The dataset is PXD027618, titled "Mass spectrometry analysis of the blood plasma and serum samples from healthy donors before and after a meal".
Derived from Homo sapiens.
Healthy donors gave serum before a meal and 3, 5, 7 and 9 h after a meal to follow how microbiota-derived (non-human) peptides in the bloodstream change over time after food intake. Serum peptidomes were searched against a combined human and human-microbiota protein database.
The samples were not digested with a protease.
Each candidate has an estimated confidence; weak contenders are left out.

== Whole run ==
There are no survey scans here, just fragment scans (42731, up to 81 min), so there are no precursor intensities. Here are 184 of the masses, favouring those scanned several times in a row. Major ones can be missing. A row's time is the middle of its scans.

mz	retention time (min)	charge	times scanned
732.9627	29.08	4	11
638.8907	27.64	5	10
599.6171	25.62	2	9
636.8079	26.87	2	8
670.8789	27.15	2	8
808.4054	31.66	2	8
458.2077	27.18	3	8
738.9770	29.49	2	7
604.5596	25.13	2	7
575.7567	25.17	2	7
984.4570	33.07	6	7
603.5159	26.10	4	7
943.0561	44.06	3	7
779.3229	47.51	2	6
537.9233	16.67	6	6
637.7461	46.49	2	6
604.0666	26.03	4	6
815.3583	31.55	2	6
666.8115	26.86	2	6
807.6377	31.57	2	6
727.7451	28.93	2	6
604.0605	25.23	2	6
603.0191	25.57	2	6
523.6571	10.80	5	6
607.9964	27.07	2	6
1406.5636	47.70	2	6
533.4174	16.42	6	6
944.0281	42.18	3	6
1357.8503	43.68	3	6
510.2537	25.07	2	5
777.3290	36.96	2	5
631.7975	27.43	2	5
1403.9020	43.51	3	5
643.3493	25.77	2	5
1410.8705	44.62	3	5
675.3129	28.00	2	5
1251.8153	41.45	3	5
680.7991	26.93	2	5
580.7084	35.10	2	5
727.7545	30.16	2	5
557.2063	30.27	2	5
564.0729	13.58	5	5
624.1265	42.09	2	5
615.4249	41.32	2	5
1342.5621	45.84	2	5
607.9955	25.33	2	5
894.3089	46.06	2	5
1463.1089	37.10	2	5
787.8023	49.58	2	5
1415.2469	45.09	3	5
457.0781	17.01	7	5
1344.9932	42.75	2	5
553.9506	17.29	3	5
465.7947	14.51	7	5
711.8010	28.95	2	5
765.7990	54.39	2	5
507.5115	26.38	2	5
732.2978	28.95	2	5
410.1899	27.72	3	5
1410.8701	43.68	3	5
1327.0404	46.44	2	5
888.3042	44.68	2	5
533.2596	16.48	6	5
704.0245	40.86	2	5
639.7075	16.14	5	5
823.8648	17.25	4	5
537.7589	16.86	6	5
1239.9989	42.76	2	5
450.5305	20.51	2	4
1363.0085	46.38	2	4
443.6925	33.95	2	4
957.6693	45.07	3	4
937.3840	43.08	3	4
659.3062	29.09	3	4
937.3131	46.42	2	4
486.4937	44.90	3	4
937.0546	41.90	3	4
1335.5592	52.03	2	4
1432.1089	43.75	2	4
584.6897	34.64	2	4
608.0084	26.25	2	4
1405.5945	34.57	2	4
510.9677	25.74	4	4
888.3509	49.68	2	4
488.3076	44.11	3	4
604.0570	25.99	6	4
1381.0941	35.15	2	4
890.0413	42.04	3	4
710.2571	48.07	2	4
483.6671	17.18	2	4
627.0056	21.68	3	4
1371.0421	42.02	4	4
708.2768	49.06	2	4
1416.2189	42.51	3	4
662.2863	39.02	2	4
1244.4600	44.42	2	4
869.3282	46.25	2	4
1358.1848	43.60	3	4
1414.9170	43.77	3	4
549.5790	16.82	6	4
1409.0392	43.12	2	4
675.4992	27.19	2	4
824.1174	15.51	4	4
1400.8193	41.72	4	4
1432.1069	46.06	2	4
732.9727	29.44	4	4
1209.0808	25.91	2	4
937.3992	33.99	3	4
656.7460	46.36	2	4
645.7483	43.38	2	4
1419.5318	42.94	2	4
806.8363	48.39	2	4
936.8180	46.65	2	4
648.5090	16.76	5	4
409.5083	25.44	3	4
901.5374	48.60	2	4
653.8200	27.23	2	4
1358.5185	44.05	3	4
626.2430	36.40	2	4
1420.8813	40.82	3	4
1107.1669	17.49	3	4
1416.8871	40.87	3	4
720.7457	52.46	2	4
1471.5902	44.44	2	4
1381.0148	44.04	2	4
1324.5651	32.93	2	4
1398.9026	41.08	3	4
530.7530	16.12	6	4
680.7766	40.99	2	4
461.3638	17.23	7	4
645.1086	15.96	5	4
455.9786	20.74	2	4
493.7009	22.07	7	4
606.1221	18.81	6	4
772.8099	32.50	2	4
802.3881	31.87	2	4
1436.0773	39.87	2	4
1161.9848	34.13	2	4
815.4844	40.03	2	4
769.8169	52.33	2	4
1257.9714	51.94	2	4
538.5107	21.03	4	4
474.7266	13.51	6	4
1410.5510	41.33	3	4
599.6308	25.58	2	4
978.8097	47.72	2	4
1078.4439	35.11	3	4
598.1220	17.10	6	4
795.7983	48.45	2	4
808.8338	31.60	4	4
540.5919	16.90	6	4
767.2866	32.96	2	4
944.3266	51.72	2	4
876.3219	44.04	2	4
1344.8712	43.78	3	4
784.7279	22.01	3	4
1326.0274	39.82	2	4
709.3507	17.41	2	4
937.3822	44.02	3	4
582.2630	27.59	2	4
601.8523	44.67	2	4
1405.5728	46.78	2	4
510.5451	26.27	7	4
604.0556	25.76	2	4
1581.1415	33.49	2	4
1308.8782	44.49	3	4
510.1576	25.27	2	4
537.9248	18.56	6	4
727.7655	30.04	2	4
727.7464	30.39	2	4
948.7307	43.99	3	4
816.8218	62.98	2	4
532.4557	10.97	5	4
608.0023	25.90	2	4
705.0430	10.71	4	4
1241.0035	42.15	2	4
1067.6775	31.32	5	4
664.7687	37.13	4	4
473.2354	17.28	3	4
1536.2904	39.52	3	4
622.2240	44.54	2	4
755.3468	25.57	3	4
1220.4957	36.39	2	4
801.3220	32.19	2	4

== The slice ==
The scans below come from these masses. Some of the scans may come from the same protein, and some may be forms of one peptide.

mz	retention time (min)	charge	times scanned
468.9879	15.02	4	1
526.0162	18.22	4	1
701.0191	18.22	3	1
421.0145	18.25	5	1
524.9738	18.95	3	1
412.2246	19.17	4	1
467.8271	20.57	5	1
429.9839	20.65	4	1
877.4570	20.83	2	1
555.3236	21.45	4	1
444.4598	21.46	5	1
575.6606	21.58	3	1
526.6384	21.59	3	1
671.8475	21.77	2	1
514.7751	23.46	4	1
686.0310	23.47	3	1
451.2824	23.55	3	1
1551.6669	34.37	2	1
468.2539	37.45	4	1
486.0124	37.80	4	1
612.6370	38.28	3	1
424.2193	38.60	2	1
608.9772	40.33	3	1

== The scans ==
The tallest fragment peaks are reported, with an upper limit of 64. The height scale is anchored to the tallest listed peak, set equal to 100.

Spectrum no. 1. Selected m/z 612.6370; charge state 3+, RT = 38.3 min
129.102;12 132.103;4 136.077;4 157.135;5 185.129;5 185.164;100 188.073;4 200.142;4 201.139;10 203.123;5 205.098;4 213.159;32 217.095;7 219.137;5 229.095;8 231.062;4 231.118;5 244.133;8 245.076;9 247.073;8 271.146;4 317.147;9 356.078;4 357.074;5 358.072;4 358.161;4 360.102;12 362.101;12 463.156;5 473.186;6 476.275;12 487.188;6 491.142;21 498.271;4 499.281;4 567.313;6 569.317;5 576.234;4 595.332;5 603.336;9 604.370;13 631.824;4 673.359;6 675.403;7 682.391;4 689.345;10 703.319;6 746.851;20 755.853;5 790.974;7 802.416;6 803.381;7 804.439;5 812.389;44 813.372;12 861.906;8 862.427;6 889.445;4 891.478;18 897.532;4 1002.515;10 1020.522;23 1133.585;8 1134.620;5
Ions assigned:
y1: 132.103
a2: 185.164
int VM-CO: 203.123
b2: 213.159
y2: 219.137
int DD: 231.062
int VM: 231.118
int DE: 245.076
int MD: 247.073
int DEI: 358.161
int DDE: 360.102
int MDD: 362.101
int DDEI: 473.186
y4: 476.275
int MDDE: 491.142
y10(2+): 567.313
y5: 604.370
y11(2+): 631.824
y6: 675.403
y12(2+): 689.345
y13(2+): 746.851
y14-H2O(2+): 803.381
y7: 804.439
y14(2+): 812.389
y15(2+): 861.906
y8: 891.478
y9-H2O: 1002.515
y9: 1020.522
y10: 1133.585
ID: LVMDDEIESEAKKESL
Probability correct: 99%

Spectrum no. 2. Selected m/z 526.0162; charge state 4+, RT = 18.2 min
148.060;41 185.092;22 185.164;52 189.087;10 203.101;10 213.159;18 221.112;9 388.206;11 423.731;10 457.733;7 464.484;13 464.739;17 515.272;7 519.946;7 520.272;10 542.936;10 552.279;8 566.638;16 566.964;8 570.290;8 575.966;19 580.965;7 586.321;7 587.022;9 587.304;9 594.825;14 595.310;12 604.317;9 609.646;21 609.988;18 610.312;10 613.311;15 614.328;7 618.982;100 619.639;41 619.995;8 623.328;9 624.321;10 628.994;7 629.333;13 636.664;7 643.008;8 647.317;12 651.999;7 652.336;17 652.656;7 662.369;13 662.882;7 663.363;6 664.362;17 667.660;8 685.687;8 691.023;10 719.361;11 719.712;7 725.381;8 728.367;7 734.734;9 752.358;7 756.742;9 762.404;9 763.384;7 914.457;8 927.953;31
Ions assigned:
y1: 148.060
b6(2+): 388.206
b7(2+): 423.731
b13(3+): 542.936
b9(2+): 552.279
b14(3+): 575.966
b15(3+): 618.982
b5: 647.317
b16(3+): 651.999
y12-NH3(2+): 719.361
b12(2+): 763.384
b15(2+): 927.953
ID: (pyro)-QERLHKAQEEHRTVEVE
Probability correct: 99%

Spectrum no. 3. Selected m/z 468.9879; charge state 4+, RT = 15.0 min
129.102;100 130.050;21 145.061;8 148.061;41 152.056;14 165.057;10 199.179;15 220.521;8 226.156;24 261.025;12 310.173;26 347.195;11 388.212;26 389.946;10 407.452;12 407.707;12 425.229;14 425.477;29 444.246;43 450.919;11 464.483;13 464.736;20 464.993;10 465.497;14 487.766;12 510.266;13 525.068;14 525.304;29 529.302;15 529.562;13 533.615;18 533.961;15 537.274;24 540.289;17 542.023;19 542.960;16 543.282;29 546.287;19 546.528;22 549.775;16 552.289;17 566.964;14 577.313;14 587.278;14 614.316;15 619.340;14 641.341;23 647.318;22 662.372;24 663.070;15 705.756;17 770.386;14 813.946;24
Compared with scan 2, the neutral mass is about 228.11 Da lighter. Shared peaks include scan 2's b5, b6(2+), b9(2+) and y1.
Ions assigned:
y1-H2O: 130.050
y1: 148.061
b6(2+): 388.212
p-H2O(4+): 464.483
p-NH3(4+): 464.736
b8(2+): 487.766
b4: 510.266
b9-H2O(2+): 543.282
b9(2+): 552.289
y5: 641.341
b5: 647.318
y6: 770.386
ID: (pyro)-QERLHKAQEEHRTVE
Probability correct: 99%

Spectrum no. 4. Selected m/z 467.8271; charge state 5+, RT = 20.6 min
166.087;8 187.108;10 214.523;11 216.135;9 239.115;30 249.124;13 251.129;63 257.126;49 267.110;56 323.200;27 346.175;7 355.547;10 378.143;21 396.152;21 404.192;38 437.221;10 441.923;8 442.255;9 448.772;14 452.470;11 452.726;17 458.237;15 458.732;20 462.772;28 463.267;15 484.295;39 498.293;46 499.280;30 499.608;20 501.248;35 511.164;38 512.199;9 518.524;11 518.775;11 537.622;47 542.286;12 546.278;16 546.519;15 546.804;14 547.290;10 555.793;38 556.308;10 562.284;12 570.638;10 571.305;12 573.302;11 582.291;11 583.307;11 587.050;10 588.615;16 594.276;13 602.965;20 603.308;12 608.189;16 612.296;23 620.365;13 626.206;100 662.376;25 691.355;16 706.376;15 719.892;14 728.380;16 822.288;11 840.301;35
Ions assigned:
int KS: 216.135
a2: 239.115
int FT: 249.124
y4(2+): 251.129
y2: 257.126
b2: 267.110
int PFT: 346.175
b3-H2O: 378.143
b3: 396.152
y3: 404.192
y8(2+): 458.732
y13(3+): 499.280
y4: 501.248
y14(3+): 537.622
y15(3+): 570.638
b15(3+): 588.615
b5-H2O: 608.189
b16(3+): 612.296
b5: 626.206
b7-H2O: 822.288
b7: 840.301
ID: HEEDDVDVRPARKSEAPFTH
Probability correct: 99%

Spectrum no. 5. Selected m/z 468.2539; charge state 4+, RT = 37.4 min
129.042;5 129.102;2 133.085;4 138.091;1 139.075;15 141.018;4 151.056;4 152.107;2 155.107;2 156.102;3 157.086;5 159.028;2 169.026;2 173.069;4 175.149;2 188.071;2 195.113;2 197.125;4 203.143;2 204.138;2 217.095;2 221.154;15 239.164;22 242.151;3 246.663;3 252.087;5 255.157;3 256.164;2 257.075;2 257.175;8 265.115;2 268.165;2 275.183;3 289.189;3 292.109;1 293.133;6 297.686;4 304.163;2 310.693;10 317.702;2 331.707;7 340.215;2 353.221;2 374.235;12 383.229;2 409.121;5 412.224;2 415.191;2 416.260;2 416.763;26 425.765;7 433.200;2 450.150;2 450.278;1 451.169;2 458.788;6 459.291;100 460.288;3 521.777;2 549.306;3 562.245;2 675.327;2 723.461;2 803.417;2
Ions assigned:
a2: 197.125
y2: 304.163
y13(4+): 412.224
y3-H2O: 415.191
y3: 433.200
y8-NH3(2+): 521.777
y13(3+): 549.306
y4: 562.245
y5: 675.327
y6: 803.417
ID: (pyro)-QLSEKEIQKKIEEER
Probability correct: 90%

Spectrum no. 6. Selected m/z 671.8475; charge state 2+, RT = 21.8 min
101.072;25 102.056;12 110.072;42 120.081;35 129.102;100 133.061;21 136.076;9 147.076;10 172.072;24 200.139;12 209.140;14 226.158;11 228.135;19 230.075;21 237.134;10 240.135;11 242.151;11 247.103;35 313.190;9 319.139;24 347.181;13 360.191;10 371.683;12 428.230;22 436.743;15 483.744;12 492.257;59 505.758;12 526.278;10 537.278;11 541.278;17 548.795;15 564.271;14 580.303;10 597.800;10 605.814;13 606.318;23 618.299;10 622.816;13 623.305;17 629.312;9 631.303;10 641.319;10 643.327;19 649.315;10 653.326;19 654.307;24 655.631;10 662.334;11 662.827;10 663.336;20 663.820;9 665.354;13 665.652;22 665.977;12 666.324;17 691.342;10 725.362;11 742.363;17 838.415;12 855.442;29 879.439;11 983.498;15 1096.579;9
Ions assigned:
imm(Q): 101.072
imm(H): 110.072
imm(F): 120.081
y1: 133.061
b2: 172.072
int LN-CO: 200.139
int LN: 228.135
y2-NH3: 230.075
int LQ: 242.151
y2: 247.103
b3: 319.139
y3: 360.191
b7(2+): 371.683
b8(2+): 428.230
b9-NH3(2+): 483.744
b9(2+): 492.257
b10(2+): 548.795
b11(2+): 605.814
y11-NH3(2+): 606.318
b6-H2O: 653.326
b6-NH3: 654.307
p-NH3(2+): 663.336
b7: 742.363
b8-NH3: 838.415
b8: 855.442
y8-NH3: 879.439
b9: 983.498
b10: 1096.579
ID: NGFKSHALQLNN
Probability correct: 99%

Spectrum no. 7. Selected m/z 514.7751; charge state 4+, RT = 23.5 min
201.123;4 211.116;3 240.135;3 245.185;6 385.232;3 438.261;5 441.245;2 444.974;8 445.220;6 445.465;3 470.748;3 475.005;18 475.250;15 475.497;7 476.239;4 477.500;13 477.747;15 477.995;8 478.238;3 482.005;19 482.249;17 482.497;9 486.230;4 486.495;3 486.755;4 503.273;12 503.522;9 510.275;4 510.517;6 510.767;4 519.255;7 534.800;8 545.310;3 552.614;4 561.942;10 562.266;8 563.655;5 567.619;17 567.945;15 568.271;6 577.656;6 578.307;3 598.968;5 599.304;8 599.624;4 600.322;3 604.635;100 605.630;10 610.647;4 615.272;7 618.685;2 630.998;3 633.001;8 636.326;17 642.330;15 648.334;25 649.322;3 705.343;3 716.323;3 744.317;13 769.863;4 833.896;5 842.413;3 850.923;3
Ions assigned:
b2-NH3: 211.116
y2: 245.185
y10(3+): 438.261
b11(3+): 476.239
b4: 486.230
p-H2O(4+): 510.275
p-NH3(4+): 510.517
p-NH3(4+) iso1: 510.767
b12(3+): 519.255
b13(3+): 561.942
b14(3+): 604.635
b5: 615.272
b15(3+): 642.330
b10(2+): 649.322
b11-NH3(2+): 705.343
a6: 716.323
b6: 744.317
b12-NH3(2+): 769.863
b13-NH3(2+): 833.896
b13(2+): 842.413
ID: AREEEEQRRIEEQKLL
Probability correct: 99%

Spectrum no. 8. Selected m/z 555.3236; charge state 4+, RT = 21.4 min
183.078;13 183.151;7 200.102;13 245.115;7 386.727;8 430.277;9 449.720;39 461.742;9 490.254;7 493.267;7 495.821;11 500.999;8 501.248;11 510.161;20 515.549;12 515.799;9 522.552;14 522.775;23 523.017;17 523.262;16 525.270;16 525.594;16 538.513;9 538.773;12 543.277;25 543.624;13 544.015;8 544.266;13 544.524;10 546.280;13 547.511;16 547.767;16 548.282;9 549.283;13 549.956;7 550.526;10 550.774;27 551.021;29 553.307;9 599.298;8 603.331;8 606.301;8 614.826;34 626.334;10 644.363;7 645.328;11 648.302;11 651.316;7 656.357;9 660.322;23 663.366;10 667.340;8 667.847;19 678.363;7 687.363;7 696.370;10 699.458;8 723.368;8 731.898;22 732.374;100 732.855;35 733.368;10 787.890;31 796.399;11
Ions assigned:
y8(2+): 495.821
b10-NH3(2+): 606.301
b10(2+): 614.826
b5: 687.363
b11(2+): 696.370
ID: (pyro)-QYRKQIGKQDYKKTKPIL
Probability correct: 60%

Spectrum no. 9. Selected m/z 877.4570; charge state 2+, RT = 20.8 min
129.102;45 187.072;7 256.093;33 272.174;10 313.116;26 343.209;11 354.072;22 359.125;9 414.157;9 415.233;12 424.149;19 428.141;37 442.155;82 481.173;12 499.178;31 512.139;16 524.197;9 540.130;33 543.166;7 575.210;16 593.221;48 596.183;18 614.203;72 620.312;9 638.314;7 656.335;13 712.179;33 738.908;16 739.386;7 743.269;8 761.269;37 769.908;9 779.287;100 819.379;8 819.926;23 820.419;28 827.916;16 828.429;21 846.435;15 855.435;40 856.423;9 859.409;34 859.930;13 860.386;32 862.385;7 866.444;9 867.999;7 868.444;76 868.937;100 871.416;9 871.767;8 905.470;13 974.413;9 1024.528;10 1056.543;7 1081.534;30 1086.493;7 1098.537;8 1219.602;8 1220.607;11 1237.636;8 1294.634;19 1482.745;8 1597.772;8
Ions assigned:
y2: 272.174
y3: 343.209
b9-H2O: 638.314
b9: 656.335
y18(2+): 769.908
y19(2+): 820.419
y9-NH3: 866.444
p-H2O(2+): 868.444
p-NH3(2+): 868.937
b12: 871.416
y11-NH3: 1024.528
y12-NH3: 1081.534
y14-NH3: 1237.636
b19: 1482.745
ID: GGTGGIGGVGGTGGVGNRAPR
Probability correct: 90%

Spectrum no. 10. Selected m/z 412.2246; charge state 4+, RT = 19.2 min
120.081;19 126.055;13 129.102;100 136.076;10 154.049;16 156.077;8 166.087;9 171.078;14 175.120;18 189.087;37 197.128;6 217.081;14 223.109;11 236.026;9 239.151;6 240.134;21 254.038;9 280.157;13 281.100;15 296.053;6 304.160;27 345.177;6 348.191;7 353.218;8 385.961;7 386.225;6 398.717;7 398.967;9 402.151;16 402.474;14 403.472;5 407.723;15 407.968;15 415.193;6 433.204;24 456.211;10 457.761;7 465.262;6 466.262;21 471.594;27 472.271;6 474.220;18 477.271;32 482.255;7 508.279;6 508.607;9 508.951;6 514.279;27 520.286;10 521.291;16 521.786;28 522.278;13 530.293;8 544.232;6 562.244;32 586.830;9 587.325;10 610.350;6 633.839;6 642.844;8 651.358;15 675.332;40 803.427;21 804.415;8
Compared with scan 5, the neutral mass is about 224.12 Da lighter. The peaks in common include scan 5's y2, y3, y4, y5 and y6.
Ions assigned:
y1: 175.120
a2: 189.087
b2: 217.081
y2: 304.160
b3: 345.177
p-H2O(4+): 407.723
p-NH3(4+): 407.968
y3-H2O: 415.193
y3: 433.204
b4-H2O: 456.211
y7(2+): 466.262
b4: 474.220
y11(3+): 477.271
y12(3+): 520.286
y8-H2O(2+): 521.291
y8-NH3(2+): 521.786
y8(2+): 530.293
y4-H2O: 544.232
y4: 562.244
y9(2+): 586.830
y10-NH3(2+): 642.844
y10(2+): 651.358
y5: 675.332
y6: 803.427
ID: SEKEIQKKIEEER
Probability correct: 99%

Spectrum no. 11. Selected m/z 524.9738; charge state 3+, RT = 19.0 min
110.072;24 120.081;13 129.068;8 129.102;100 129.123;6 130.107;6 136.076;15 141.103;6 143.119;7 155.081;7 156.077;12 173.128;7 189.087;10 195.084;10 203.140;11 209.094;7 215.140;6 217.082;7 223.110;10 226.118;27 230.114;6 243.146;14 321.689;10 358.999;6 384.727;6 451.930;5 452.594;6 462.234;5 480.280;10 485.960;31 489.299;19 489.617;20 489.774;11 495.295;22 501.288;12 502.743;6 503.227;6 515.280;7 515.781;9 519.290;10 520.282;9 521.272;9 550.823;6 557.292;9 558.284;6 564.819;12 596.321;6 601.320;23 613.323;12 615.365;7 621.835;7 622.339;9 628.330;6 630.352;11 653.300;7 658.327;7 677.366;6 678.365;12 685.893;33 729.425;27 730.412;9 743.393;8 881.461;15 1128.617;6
Ions assigned:
y2: 203.140
b9(2+): 515.280
b9(2+) iso1: 515.781
p-NH3(3+): 519.290
b10(2+): 564.819
b5: 601.320
b11-NH3(2+): 613.323
y6: 615.365
b11(2+): 621.835
b11(2+) iso1: 622.339
b12-NH3(2+): 677.366
b12(2+): 685.893
b6: 729.425
b10: 1128.617
ID: TERTLKTQAVNKLA
Probability correct: 90%

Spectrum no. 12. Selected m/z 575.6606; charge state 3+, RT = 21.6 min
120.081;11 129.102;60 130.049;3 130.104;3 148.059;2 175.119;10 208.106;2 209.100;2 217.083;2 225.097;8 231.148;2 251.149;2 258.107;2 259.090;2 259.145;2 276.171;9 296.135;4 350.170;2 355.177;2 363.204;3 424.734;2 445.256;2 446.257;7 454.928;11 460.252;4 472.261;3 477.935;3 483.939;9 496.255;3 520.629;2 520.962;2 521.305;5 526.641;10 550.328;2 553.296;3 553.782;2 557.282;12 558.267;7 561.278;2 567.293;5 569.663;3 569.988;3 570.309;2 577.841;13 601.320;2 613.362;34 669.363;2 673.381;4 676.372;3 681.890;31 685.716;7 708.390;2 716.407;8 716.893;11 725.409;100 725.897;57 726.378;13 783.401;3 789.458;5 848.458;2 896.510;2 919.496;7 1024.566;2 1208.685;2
Ions assigned:
imm(F): 120.081
y1: 175.119
int SH: 225.097
b2-NH3: 259.145
b2: 276.171
int SHA: 296.135
b3: 363.204
y11(3+): 454.928
y12(3+): 483.939
y8(2+): 521.305
y13(3+): 526.641
b5-H2O: 553.296
p-H2O(3+): 569.663
p-NH3(3+): 569.988
y9(2+): 577.841
y10(2+): 613.362
y11-NH3(2+): 673.381
y11(2+): 681.890
y12-H2O(2+): 716.407
y12-NH3(2+): 716.893
y12(2+): 725.409
y13(2+): 789.458
y7-NH3: 896.510
y8-NH3: 1024.566
y10-NH3: 1208.685
ID: FKSHALQLNNRQIR
Probability correct: 99%

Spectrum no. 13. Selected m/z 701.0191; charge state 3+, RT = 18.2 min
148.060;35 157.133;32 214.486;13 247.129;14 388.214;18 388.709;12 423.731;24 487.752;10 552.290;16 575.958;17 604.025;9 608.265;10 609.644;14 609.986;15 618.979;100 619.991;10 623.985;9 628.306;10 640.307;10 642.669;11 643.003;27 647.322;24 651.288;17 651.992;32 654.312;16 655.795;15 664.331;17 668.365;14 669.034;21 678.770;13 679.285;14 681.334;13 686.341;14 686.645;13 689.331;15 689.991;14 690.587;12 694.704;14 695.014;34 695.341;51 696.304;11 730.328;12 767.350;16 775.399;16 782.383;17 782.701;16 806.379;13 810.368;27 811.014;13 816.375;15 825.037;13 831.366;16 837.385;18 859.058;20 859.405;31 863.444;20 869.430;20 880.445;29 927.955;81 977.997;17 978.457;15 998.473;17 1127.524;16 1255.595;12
The same neutral mass as scan 2, at another charge and at about the same time. Shared peaks include that scan's b5, b6(2+), b7(2+), b9(2+), b15(2+) and y1.
Ions assigned:
y1: 148.060
y2: 247.129
b6(2+): 388.214
b7(2+): 423.731
b8(2+): 487.752
b9(2+): 552.290
y10(2+): 628.306
b5: 647.322
p-H2O(3+): 695.014
p-NH3(3+): 695.341
b14(2+): 863.444
b15(2+): 927.955
y8: 998.473
y9: 1127.524
y10: 1255.595
ID: (pyro)-QERLHKAQEEHRTVEVE
Probability correct: 99%

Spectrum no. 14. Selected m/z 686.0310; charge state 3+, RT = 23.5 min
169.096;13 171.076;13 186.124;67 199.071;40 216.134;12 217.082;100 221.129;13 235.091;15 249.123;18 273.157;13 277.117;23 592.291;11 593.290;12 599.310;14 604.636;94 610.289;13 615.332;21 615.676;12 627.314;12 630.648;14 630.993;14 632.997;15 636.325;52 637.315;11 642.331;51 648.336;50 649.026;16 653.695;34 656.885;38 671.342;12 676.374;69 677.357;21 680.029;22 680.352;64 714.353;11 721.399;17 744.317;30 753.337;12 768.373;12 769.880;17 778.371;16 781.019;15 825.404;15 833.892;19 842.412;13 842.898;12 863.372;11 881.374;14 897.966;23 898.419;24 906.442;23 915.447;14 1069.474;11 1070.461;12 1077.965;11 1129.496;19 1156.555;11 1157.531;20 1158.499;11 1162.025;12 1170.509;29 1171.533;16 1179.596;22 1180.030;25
Ions assigned:
y10(2+): 656.885
p-H2O(3+): 680.029
p-NH3(3+): 680.352
y11(2+): 721.399
b6: 744.317
b12(2+): 778.371
b13-NH3(2+): 833.892
b13(2+): 842.412
b14(2+): 906.442
ID: AREEEEQRRIEEQKLL
Probability correct: 90%

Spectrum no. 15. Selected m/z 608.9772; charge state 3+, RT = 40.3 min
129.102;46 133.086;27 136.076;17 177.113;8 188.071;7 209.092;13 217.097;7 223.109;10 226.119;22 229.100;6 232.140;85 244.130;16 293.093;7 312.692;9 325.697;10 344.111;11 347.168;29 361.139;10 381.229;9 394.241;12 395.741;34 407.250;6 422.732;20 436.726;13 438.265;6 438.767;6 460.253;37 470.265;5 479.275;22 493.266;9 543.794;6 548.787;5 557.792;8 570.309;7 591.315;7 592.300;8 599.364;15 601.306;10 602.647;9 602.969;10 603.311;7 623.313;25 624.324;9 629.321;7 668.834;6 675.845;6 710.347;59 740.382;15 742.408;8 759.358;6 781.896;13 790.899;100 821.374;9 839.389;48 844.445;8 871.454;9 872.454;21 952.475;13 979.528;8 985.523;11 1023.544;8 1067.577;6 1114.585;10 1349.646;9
Ions assigned: no assignments
ID: unidentified

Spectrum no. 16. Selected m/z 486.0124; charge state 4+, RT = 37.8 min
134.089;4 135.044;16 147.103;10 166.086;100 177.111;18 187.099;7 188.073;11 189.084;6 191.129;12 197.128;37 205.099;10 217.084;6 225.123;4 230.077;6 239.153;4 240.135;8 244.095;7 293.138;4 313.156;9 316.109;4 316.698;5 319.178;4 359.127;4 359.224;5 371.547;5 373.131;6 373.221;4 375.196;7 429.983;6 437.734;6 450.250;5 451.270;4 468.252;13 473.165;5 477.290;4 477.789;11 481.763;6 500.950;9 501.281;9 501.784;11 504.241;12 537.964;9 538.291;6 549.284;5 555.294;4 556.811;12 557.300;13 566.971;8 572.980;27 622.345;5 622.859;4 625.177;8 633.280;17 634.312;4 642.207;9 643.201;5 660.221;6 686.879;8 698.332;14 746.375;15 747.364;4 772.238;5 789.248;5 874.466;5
Compared with scan 5, this peptide measures about 71.03 Da heavier. Moved by the same mass: that scan's y2 to 375.196 (y3 here), y3 to 504.241 (y4 here), y4 to 633.280 (y5 here), y5 to 746.375 (y6 here), y6 to 874.466 (y7 here).
Ions assigned:
a2: 197.128
b2: 225.123
y3: 375.196
y14(4+): 429.983
y7(2+): 437.734
p-NH3(4+): 481.763
y12(3+): 500.950
y12(3+) iso1: 501.281
y8(2+): 501.784
y4: 504.241
y9-H2O(2+): 556.811
y9-NH3(2+): 557.300
y14(3+): 572.980
y10(2+): 622.345
y5: 633.280
y11(2+): 686.879
b6: 698.332
y6: 746.375
y7: 874.466
ID: (pyro)-QLSEKEIQKKIEEERA
Probability correct: 99%

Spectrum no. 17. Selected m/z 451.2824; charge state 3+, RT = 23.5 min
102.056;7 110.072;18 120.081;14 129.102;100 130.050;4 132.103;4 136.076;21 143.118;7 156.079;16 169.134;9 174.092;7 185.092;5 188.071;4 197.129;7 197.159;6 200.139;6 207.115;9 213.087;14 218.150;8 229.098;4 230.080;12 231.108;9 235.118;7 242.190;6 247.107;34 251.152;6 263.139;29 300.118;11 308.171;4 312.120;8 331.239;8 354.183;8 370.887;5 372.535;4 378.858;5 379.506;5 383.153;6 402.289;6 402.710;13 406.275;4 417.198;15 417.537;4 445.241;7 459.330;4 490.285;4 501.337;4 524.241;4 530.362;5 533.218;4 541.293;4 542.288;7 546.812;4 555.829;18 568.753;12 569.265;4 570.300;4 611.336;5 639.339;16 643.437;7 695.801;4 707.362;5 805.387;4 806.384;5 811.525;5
Ions assigned:
y1: 132.103
b2: 242.190
y3: 331.239
y11(3+): 370.887
y8(2+): 406.275
y4: 459.330
y5: 530.362
b5: 541.293
y11(2+): 555.829
y6: 643.437
y8: 811.525
ID: KLPDSPALAKKAL
Probability correct: 90%

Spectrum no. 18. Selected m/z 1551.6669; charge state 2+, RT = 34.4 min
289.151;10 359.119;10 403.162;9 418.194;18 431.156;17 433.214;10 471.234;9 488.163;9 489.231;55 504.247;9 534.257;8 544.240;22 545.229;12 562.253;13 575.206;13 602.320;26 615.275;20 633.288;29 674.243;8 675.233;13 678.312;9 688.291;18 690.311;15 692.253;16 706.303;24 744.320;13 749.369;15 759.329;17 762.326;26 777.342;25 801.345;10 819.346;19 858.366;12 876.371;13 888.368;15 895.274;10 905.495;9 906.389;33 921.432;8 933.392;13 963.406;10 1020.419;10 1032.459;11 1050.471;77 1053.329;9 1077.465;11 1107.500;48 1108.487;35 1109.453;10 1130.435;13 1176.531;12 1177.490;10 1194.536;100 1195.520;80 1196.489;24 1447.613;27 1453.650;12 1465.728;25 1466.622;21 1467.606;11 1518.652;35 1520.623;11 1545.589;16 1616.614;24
Ions assigned: no assignments
ID: unidentified

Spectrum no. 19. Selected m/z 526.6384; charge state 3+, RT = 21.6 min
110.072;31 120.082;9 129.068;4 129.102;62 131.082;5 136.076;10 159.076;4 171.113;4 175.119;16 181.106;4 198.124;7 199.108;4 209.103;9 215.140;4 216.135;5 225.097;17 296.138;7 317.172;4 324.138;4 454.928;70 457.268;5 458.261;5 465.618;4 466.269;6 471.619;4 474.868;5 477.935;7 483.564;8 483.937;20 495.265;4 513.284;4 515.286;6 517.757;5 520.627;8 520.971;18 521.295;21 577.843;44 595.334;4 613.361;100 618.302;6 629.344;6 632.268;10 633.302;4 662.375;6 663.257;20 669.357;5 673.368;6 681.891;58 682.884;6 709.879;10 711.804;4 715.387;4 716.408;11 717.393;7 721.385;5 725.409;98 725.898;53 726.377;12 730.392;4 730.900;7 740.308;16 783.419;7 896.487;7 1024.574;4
Relative to scan 12, the neutral mass is about 147.07 Da lighter. Recurring here: scan 12's y1, y8(2+), y9(2+), y10(2+), y11(2+), y11(3+), y12(2+) and y12(3+). Shifted by that mass: scan 12's b3 to 216.135 (b2 here).
Ions assigned:
imm(H): 110.072
y1: 175.119
b2-H2O: 198.124
b2-NH3: 199.108
int HA: 209.103
b2: 216.135
int SH: 225.097
int SHA: 296.138
y11(3+): 454.928
y7(2+): 457.268
y12(3+): 483.937
b9-NH3(2+): 495.265
p-H2O(3+): 520.627
p-NH3(3+): 520.971
y8(2+): 521.295
y9(2+): 577.843
y10(2+): 613.361
y11-NH3(2+): 673.368
y11(2+): 681.891
y12-H2O(2+): 716.408
y12(2+): 725.409
y6-NH3: 783.419
y8-NH3: 1024.574
ID: KSHALQLNNRQIR
Probability correct: 99%

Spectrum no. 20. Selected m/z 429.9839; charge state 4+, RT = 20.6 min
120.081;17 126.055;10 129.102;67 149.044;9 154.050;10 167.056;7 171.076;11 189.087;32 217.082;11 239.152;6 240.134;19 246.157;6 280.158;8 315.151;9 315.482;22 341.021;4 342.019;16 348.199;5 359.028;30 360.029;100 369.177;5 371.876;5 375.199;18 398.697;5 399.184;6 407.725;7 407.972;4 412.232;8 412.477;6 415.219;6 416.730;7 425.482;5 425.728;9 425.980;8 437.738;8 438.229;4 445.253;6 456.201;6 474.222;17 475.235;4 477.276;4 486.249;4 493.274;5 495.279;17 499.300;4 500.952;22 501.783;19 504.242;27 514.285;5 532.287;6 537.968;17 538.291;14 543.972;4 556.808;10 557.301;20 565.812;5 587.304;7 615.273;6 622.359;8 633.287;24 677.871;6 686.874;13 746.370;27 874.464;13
Compared with scan 10, the neutral mass is about 71.04 Da heavier. Recurring here: that scan's b2 and b4. Shifted by that mass: scan 10's y1 to 246.157 (y2 here), y2 to 375.199 (y3 here), y3 to 504.242 (y4 here), y4 to 633.287 (y5 here), y5 to 746.370 (y6 here).
Ions assigned:
a2: 189.087
b2: 217.082
y2: 246.157
y3: 375.199
p-H2O(4+): 425.482
p-NH3(4+): 425.728
p-NH3(4+) iso1: 425.980
y7(2+): 437.738
b4: 474.222
b8-H2O(2+): 477.276
y8-NH3(2+): 493.274
y12(3+): 500.952
y8(2+): 501.783
y4: 504.242
y13(3+): 543.972
y9-H2O(2+): 556.808
y9-NH3(2+): 557.301
y9(2+): 565.812
b5: 587.304
y5-H2O: 615.273
y10(2+): 622.359
y5: 633.287
y11-H2O(2+): 677.871
y11(2+): 686.874
y6: 746.370
y7: 874.464
ID: SEKEIQKKIEEERA
Probability correct: 99%

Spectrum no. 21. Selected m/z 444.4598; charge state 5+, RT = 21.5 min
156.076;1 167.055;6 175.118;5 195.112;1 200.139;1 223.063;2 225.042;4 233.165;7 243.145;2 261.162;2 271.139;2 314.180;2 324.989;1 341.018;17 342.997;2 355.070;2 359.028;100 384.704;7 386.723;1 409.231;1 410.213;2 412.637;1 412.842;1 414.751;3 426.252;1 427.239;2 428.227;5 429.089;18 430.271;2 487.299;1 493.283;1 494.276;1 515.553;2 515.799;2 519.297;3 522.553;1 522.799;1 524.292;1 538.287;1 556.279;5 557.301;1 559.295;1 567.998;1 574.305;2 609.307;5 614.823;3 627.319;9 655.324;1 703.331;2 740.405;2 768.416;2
Ions assigned:
b10(3+): 410.213
y8-NH3(2+): 487.299
b8(2+): 493.283
b9(2+): 557.301
b4: 559.295
b10(2+): 614.823
ID: (pyro)-QYRKQIGKQDYKKTKPIL
Probability correct: 60%

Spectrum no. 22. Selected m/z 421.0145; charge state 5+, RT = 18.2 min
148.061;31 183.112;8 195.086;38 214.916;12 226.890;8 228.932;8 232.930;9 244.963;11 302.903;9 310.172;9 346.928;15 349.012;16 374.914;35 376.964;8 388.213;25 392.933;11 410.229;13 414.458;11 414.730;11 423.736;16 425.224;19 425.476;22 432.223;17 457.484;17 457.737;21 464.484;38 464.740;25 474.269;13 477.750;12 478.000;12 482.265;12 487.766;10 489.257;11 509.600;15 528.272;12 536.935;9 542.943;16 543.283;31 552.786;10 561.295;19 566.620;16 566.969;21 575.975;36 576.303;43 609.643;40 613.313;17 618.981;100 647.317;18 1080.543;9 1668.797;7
The same neutral mass as scan 2, in a different charge state and at about the same time. The peaks in common include that scan's b5, b6(2+), b7(2+), b13(3+), b14(3+), b15(3+) and y1.
Ions assigned:
y1: 148.061
b6(2+): 388.213
b7-H2O(2+): 414.730
b7(2+): 423.736
b8(2+): 487.766
b13(3+): 542.943
b9-H2O(2+): 543.283
b14(3+): 575.975
b15(3+): 618.981
b5: 647.317
ID: (pyro)-QERLHKAQEEHRTVEVE
Probability correct: 99%

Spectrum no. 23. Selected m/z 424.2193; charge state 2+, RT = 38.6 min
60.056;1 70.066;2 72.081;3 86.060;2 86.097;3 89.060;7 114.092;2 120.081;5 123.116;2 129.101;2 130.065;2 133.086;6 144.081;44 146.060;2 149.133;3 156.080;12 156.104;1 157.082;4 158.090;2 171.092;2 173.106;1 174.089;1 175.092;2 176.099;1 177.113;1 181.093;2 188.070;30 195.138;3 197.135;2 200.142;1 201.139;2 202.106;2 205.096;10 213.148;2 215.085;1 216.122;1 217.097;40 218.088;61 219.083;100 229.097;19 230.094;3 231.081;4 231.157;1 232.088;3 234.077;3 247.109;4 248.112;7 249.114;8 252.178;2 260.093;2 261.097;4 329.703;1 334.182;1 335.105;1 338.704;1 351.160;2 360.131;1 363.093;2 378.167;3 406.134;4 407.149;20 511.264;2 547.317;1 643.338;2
Ions assigned: no assignments
ID: not identified

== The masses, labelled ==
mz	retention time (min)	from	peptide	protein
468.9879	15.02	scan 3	(pyro)-QERLHKAQEEHRTVE	STIM1
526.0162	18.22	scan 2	(pyro)-QERLHKAQEEHRTVEVE	STIM1
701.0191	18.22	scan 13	(pyro)-QERLHKAQEEHRTVEVE	STIM1
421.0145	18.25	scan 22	(pyro)-QERLHKAQEEHRTVEVE	STIM1
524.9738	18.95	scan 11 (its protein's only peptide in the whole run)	TERTLKTQAVNKLA	ROCK1 (or a close relative) (rests on one peptide)
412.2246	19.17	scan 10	SEKEIQKKIEEER	NEXN
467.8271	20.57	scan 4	HEEDDVDVRPARKSEAPFTH	NEXN
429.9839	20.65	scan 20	SEKEIQKKIEEERA	NEXN
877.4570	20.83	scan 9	GGTGGIGGVGGTGGVGNRAPR	MMRN1
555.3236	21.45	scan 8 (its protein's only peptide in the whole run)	(pyro)-QYRKQIGKQDYKKTKPIL (uncertain)	TRIQK, if the peptide is right (rests on one peptide)
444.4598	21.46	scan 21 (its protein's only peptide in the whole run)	(pyro)-QYRKQIGKQDYKKTKPIL (uncertain)	TRIQK, if the peptide is right (rests on one peptide)
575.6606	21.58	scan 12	FKSHALQLNNRQIR	C4A (or a close relative)
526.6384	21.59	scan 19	KSHALQLNNRQIR	C4A (or a close relative)
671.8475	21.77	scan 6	NGFKSHALQLNN	C4A (or a close relative)
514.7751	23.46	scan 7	AREEEEQRRIEEQKLL	NEXN
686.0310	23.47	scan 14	AREEEEQRRIEEQKLL	NEXN
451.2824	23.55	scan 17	KLPDSPALAKKAL	STIM1
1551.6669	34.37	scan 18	unknown	-
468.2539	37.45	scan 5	(pyro)-QLSEKEIQKKIEEER	NEXN
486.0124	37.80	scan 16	(pyro)-QLSEKEIQKKIEEERA	NEXN
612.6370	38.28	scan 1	LVMDDEIESEAKKESL	NEXN
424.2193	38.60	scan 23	unknown	-
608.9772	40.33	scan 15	unknown	-

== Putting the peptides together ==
- Scans 1, 4, 5, 7, 10, 14, 16 and 20: 7 peptides of Nexilin (NEXN, Q0ZGT2). These scans cover residues 227-242, 457-472, 490-509 and 523-538 of its 675 residues.
- Scans 2, 3, 13, 17 and 22: 3 peptides of Stromal interaction molecule 1 (STIM1, Q13586). These scans cover residues 262-278 and 571-583 of its 685 residues.
- Scans 6, 12 and 19: 3 peptides of Complement C4-A (C4A, P0C0L4). These scans cover residues 1337-1352 of its 1744 residues. Each could also come from a close relative.